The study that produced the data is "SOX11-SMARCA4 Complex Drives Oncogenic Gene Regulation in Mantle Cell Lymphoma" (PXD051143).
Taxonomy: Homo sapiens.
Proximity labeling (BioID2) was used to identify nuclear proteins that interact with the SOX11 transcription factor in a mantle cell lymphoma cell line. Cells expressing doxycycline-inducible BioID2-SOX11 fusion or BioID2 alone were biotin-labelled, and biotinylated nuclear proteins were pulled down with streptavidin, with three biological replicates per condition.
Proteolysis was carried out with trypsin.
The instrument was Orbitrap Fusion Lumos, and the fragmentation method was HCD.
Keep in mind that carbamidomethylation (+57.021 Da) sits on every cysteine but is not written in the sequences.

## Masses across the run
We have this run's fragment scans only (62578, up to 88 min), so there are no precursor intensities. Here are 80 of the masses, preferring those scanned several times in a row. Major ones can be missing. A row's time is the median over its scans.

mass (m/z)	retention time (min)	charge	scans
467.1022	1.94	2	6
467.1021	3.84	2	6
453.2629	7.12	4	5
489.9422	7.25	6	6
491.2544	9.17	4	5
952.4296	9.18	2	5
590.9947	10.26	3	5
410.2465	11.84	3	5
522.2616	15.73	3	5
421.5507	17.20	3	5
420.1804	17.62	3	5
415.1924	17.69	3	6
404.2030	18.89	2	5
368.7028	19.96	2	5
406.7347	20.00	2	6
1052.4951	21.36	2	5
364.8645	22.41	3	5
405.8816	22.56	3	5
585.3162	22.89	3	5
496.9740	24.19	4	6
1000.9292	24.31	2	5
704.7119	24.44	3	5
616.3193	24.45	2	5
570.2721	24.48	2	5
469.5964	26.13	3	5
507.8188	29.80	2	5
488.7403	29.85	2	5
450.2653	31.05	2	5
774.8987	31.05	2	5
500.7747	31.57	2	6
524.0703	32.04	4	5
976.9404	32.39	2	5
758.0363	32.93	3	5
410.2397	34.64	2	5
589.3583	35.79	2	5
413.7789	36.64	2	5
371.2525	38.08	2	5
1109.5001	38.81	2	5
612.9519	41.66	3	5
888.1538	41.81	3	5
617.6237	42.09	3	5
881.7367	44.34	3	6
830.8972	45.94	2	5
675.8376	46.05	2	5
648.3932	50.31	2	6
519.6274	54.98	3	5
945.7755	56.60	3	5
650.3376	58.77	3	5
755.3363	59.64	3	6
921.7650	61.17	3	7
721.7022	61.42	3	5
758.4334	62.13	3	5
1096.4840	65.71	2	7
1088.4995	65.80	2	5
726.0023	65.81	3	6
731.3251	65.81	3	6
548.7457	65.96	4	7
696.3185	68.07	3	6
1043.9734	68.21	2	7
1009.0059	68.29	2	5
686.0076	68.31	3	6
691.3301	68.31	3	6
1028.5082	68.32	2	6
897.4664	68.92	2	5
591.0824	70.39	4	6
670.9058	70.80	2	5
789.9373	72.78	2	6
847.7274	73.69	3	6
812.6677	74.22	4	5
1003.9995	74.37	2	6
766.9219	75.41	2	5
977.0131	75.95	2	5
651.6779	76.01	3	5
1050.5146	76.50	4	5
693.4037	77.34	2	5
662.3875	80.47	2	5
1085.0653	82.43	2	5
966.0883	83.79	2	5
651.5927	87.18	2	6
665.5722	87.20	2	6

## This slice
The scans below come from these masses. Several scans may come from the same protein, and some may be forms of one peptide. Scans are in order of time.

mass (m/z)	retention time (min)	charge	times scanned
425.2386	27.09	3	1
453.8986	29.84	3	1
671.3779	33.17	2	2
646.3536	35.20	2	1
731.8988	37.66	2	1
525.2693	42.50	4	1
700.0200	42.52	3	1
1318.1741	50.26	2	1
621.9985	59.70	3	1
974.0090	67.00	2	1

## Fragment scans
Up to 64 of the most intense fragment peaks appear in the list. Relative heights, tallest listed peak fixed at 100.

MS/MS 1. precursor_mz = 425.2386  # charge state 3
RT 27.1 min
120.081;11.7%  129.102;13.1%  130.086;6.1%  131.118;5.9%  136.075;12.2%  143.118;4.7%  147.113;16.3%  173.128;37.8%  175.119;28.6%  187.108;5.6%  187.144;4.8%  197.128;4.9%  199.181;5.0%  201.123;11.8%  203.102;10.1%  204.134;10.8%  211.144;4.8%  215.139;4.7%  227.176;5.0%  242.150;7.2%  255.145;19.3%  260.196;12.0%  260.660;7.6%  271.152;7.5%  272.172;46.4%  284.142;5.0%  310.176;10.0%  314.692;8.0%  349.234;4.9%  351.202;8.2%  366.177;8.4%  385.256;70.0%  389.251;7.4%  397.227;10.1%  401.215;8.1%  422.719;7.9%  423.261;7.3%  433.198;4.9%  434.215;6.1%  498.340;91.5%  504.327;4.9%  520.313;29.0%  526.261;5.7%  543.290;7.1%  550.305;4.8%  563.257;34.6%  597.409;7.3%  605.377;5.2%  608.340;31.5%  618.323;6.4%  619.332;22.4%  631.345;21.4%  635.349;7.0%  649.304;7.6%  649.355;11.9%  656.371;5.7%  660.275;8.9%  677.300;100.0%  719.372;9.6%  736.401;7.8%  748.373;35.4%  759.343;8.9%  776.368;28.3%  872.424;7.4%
Peak annotations: 175.119 y1 +R | 272.172 y2 +P | 385.256 y3 +I | 498.340 y4 +I | 597.409 y5 +V | 271.152 b2 +NR | 434.215 b3 +Y | 563.257 b4 +E | 677.300 b5 +N | 776.368 b6 +V | 255.145 y2-NH3 | 660.275 b5-NH3 | 759.343 b6-NH3 | 872.424 b7-NH3 | 649.304 a5 | 748.373 a6 | 199.181 internal II-CO | 211.144 internal IP | 227.176 internal II | 136.075 immonium Y
Ranking:
#1 NRYENVIIPR (very high)
Protein: E1A-binding protein p400 (EP400, Q96L91)

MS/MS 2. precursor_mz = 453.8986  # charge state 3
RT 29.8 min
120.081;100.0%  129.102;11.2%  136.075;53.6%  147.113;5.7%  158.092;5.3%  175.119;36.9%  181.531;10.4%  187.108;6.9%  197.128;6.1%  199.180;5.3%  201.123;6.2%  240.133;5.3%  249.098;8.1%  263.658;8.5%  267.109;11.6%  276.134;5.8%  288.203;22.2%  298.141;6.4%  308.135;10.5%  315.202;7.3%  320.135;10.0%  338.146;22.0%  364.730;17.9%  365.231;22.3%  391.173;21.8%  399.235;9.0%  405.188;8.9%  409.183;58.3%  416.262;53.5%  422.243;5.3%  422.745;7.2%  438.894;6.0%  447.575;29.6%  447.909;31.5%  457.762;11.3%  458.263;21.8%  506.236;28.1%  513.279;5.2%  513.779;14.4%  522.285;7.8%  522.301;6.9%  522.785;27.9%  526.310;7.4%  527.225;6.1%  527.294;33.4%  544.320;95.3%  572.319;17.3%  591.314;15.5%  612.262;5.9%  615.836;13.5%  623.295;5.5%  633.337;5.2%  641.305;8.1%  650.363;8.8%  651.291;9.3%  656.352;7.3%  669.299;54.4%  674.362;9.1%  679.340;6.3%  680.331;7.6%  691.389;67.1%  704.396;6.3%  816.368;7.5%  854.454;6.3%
Peak annotations: 175.119 y1 +R | 288.203 y2 +L | 416.262 y3 +Q | 544.320 y4 +Q | 691.389 y5 +F | 854.454 y6 +Y | 267.109 b2 +EH | 338.146 b3 +A | 409.183 b4 +A | 506.236 b5 +P | 669.299 b6 +Y | 816.368 b7 +F | 158.092 y1-NH3 | 399.235 y3-NH3 | 526.310 y4-H2O | 527.294 y4-NH3 | 674.362 y5-NH3 | 249.098 b2-H2O | 320.135 b3-H2O | 391.173 b4-H2O | 651.291 b6-H2O | 641.305 a6 | 240.133 internal AAP | 276.134 internal FQ | 120.081 immonium F | 136.075 immonium Y
Ranking:
#1 EHAAPYFQQLR (very high)
Protein: E1A-binding protein p400 (EP400, Q96L91)

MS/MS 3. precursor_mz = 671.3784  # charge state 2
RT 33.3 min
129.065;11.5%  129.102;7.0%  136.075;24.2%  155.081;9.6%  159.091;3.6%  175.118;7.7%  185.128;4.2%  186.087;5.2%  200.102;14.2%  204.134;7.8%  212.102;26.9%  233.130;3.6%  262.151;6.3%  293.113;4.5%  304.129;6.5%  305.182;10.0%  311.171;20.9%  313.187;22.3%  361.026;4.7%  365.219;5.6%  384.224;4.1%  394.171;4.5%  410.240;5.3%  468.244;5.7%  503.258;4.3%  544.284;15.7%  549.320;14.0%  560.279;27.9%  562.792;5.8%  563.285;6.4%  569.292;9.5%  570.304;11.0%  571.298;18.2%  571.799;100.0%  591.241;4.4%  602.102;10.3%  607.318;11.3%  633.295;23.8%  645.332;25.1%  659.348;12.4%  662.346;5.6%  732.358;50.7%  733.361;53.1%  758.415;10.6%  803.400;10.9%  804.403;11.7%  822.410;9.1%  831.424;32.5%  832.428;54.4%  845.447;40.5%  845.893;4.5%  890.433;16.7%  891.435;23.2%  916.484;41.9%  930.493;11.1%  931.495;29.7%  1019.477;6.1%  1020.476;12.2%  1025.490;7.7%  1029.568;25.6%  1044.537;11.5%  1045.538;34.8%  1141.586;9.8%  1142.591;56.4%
Peak annotations: 175.118 y1 +R | 262.151 y2 +S | 544.284 y5 +GPQ | 645.332 y6 +T | 758.415 y7 +I | 845.447 y8 +S | 916.484 y9 +A | 1029.568 y10 +L | 185.128 b2 +IA | 313.187 b3 +Q
Ranking:
#1 IAQLASITGPQSR (very high)
Protein: E1A-binding protein p400 (EP400, Q96L91)
Likely interfering peptide: GAAPNVVYTYTGK, charge 2, m/z 670.85; its peaks: 129.065 b2 | 200.102 b3 | 204.134 y2 | 305.182 y3 | 468.244 y4 | 569.292 y5 | 732.358 y6 | 831.424 y7 | 930.493 y8 | 1044.537 y9 | 1141.586 y10

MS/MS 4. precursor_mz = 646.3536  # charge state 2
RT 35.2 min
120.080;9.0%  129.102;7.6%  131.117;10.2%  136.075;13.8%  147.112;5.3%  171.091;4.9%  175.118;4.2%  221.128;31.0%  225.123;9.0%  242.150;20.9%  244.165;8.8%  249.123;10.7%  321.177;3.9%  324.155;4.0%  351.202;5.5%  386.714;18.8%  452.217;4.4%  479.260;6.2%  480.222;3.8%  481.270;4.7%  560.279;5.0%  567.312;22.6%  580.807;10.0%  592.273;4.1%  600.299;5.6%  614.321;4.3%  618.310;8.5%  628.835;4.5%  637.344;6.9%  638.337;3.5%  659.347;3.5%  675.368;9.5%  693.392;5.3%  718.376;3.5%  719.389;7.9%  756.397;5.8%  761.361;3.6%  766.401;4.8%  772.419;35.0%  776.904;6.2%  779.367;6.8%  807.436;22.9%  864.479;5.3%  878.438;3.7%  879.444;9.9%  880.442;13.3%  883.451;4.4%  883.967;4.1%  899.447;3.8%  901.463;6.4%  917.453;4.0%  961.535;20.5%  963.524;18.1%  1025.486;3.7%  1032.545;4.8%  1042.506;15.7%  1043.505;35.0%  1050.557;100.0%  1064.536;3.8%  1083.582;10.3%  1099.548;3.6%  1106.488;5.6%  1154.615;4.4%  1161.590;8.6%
Peak annotations: 147.112 y1 +K | 351.202 y3 +GF | 479.260 y4 +Q | 693.392 y6 +TL | 807.436 y7 +N | 963.524 y9 +GV | 1050.557 y10 +S | 242.150 b2 +LQ | 129.102 y1-H2O | 1032.545 y10-H2O | 1161.590 y11-NH3 | 580.807 y11-H2O++ | 225.123 b2-NH3 | 637.344 parent-H2O++ | 120.080 immonium F
Ranking:
#1 LQSGVNTLQGFK (very high)
Protein: Bromodomain-containing protein 7 (BRD7, Q9NPI1)
Likely interfering peptide: KADTTTPTTIDPIHEPPSLPPEPK, charge 4, m/z 646.34; its peaks: 244.165 y2 | 567.312 y5 | 618.310 b6 | 864.479 y8 | 917.453 b9 | 961.535 y9

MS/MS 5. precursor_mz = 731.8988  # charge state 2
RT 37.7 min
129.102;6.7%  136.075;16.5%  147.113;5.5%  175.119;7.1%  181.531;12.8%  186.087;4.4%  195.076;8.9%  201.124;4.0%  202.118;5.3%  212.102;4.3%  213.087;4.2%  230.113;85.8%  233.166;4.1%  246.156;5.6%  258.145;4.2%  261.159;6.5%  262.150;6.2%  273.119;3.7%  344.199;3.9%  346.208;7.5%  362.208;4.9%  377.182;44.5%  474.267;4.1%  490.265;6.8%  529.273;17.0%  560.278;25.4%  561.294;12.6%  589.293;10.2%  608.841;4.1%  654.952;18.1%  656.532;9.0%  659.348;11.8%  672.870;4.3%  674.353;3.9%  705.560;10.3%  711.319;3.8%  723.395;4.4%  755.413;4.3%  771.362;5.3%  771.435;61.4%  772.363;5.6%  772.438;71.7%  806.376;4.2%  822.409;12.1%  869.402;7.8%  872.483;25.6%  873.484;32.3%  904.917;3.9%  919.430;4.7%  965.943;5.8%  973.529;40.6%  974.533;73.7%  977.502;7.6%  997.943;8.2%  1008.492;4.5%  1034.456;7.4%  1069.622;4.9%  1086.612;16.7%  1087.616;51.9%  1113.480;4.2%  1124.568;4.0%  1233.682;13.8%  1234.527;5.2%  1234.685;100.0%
Peak annotations: 147.113 y1 +K | 346.208 y3 +AQ | 474.267 y4 +Q | 561.294 y5 +S | 771.435 y7 +PI | 872.483 y8 +T | 973.529 y9 +T | 1086.612 y10 +L | 1233.682 y11 +F | 230.113 b2 +TQ | 377.182 b3 +F | 490.265 b4 +L | 129.102 y1-H2O | 258.145 y2-NH3 | 212.102 b2-H2O | 213.087 b2-NH3 | 674.353 b6-H2O | 202.118 a2 | 344.199 internal FLT-H2O | 362.208 internal FLT
Ranking:
#1 TQFLTTPISQAQK (very high)
Protein: E1A-binding protein p400 (EP400, Q96L91)

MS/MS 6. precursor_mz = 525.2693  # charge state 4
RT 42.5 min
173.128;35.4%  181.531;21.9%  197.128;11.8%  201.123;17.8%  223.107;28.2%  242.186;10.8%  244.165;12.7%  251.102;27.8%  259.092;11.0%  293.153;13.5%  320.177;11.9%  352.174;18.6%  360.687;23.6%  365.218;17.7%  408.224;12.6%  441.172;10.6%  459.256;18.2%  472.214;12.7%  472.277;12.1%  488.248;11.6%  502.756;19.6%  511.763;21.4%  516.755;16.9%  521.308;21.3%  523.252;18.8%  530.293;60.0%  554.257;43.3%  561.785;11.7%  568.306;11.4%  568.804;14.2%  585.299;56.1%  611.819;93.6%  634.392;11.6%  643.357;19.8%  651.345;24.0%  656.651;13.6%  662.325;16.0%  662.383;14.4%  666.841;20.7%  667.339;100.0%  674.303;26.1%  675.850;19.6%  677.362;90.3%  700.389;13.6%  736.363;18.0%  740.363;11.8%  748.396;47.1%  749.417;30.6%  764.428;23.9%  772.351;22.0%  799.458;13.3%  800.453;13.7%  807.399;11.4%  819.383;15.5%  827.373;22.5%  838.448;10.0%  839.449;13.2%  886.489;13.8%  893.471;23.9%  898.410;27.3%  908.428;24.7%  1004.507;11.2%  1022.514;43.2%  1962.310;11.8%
Peak annotations: 408.224 y3 +NFK | 523.252 y4 +D | 651.345 y5 +K | 764.428 y6 +L | 893.471 y7 +E | 1022.514 y8 +E | 511.763 y8++ | 568.306 y9++ +I | 611.819 y10++ +S | 675.850 y11++ +Q | 662.325 y16+++ | 242.186 b2 +IK | 585.299 b5 +NND | 293.153 b5++ | 1004.507 y8-H2O | 502.756 y8-H2O++ | 666.841 y11-H2O++ | 667.339 y11-NH3++ | 472.214 internal KNND | 568.804 y9++ isotope
Ranking:
#1 IKNNDYQSIEELKDNFK (very high)
Protein: Bromodomain-containing protein 7 (BRD7, Q9NPI1)

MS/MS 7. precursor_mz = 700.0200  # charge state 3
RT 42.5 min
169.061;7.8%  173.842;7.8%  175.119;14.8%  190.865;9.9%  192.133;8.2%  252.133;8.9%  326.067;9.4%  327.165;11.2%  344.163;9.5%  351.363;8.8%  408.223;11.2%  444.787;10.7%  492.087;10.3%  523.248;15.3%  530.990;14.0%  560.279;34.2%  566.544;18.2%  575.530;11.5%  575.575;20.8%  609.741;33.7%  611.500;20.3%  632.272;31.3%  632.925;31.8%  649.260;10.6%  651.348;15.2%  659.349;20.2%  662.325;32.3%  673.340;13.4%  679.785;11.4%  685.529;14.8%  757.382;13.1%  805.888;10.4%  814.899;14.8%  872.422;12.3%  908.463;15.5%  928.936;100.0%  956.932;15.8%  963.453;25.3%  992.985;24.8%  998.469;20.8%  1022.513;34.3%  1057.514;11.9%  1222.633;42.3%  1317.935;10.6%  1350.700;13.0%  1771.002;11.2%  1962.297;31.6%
The same neutral mass as scan 6, at another charge and at about the same time. Shared peaks include that scan's y3, y4, y5, y8 and y16+++.
Peak annotations: 408.223 y3 +NFK | 523.248 y4 +D | 651.348 y5 +K | 1022.513 y8 +EEL | 1222.633 y10 +SI | 1350.700 y11 +Q | 757.382 y12++ +Y | 814.899 y13++ +D | 928.936 y15++ +NN | 992.985 y16++ +K | 662.325 y16+++ | 963.453 b8 | 805.888 y13-H2O++
Ranking:
#1 IKNNDYQSIEELKDNFK (very high)
Protein: Bromodomain-containing protein 7 (BRD7, Q9NPI1)

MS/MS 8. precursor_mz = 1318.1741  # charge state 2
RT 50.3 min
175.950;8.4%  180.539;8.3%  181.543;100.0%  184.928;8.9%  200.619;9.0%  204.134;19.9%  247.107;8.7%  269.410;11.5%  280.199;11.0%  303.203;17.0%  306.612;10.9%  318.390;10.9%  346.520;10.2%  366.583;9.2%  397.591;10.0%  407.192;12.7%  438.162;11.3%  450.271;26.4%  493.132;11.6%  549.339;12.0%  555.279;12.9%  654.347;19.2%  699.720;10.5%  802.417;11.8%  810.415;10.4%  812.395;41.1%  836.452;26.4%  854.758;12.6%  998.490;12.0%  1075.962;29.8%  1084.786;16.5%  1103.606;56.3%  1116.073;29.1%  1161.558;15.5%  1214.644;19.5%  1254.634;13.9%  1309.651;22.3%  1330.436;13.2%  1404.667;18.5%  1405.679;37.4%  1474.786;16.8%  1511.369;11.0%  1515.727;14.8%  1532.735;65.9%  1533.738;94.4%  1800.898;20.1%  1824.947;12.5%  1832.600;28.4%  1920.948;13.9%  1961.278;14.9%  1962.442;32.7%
Peak annotations: 204.134 y2 +GK | 303.203 y3 +V | 450.271 y4 +F | 549.339 y5 +V | 836.452 y8 +GTE | 1103.606 y11 +PGI | 1474.786 y15 | 812.395 b8 | 998.490 b10 +SV | 1161.558 b11 +Y | 1404.667 b14 +SGV | 1532.735 b15 +Q | 1214.644 y12-NH3 | 810.415 y16-H2O++ | 1920.948 y19-H2O | 1515.727 b15-NH3 | 1309.651 parent-NH3++ | 407.192 internal PPPD | 555.279 internal PGIGTE | 1533.738 b15 isotope
Ranking:
#1 KYGGPPPDSVYSGVQPGIGTEVFVGK (high)
Protein: Heterogeneous nuclear ribonucleoprotein R (HNRNPR, O43390)

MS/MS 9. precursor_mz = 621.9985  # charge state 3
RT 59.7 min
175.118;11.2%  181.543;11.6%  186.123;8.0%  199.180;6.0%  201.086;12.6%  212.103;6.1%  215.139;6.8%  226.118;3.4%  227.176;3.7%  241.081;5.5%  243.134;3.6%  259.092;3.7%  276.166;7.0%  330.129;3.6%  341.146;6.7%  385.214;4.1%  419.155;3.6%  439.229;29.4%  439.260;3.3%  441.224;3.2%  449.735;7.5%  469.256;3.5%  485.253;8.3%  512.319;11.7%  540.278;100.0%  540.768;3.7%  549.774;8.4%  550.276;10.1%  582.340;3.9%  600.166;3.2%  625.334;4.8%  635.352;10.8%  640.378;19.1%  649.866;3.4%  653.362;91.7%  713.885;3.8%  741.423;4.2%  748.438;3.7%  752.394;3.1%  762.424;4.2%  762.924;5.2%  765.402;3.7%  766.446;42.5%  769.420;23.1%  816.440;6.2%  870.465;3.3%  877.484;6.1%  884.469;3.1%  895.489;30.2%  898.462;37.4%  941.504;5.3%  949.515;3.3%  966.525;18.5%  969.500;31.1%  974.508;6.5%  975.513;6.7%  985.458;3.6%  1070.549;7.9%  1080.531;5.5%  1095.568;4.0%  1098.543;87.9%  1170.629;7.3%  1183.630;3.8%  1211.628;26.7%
Peak annotations: 175.118 y1 +R | 276.166 y2 +T | 439.229 y3 +Y | 540.278 y4 +T | 653.362 y5 +L | 766.446 y6 +L | 895.489 y7 +E | 966.525 y8 +A | 1095.568 y9 +E | 512.319 b4 | 640.378 b5 +Q | 769.420 b6 +E | 385.214 b6++ | 898.462 b7 +E | 449.735 b7++ | 969.500 b8 +A | 485.253 b8++ | 1098.543 b9 +E | 549.774 b9++ | 1211.628 b10 +L | 635.352 y5-H2O | 748.438 y6-H2O | 877.484 y7-H2O | 752.394 b6-NH3 | 441.224 b7-NH3++ | 1080.531 b9-H2O | 540.768 b9-H2O++ | 741.423 a6 | 870.465 a7 | 941.504 a8 | 1070.549 a9 | 1183.630 a10 | 199.180 internal LL-CO | 201.086 internal EA | 215.139 internal LT | 227.176 internal LL | 241.081 internal EE-H2O | 243.134 internal LE | 259.092 internal EE | 330.129 internal EEA | 550.276 b9++ isotope
Ranking:
#1 LRLEQEEAELLTYTR (very high)
Protein: E1A-binding protein p400 (EP400, Q96L91)

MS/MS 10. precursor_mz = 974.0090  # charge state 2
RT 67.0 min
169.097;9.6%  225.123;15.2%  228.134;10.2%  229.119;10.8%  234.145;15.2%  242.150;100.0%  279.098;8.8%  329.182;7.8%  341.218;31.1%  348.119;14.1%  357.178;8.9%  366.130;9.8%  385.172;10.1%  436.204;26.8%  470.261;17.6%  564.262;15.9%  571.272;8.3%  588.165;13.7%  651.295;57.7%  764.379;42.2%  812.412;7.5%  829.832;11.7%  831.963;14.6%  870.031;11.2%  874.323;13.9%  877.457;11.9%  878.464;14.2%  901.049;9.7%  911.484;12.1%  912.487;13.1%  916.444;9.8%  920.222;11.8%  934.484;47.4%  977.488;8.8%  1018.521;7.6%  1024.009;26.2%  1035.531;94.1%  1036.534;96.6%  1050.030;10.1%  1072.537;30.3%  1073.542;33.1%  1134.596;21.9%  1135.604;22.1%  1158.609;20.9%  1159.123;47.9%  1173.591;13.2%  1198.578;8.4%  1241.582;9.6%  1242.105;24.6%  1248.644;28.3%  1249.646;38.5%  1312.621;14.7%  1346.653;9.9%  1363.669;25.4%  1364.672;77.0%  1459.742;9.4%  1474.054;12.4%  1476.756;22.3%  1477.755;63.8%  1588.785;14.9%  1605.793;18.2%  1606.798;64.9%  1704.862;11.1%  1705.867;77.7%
Peak annotations: nothing assigned
Ranking: no reliable match
Part of the spectrum fits: LQVELDNVTGLLSQSDSK, charge 2, m/z 973.51; its peaks: 234.145 y2 | 242.150 b2 | 341.218 b3 | 436.204 y4 | 470.261 b4 | 564.262 y5 | 651.295 y6 | 764.379 y7 | 812.412 b7 | 877.457 y8 | 911.484 b8 | 934.484 y9 | 1035.531 y10 | 1134.596 y11 | 1248.644 y12 | 1363.669 y13 | 1476.756 y14 | 1605.793 y15 | 1704.862 y16

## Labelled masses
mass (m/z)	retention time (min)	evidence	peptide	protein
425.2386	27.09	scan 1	NRYENVIIPR	EP400
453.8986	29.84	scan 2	EHAAPYFQQLR	EP400
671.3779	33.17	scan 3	IAQLASITGPQSR	EP400
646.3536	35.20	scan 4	LQSGVNTLQGFK	BRD7
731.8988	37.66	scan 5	TQFLTTPISQAQK	EP400
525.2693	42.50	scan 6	IKNNDYQSIEELKDNFK	BRD7
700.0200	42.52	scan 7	IKNNDYQSIEELKDNFK	BRD7
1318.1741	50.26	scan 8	KYGGPPPDSVYSGVQPGIGTEVFVGK	HNRNPR
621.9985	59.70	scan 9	LRLEQEEAELLTYTR	EP400
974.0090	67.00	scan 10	no label	-

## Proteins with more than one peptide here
- Scans 1, 2, 3, 5 and 9: 5 peptides of E1A-binding protein p400 (EP400, Q96L91). These scans cover residues 1606-1618, 1867-1877, 2211-2225, 2423-2432 and 3019-3031 of its 3159 residues.
- Scans 4, 6 and 7: 2 peptides of Bromodomain-containing protein 7 (BRD7, Q9NPI1). These scans cover residues 185-201 and 378-389 of its 651 residues.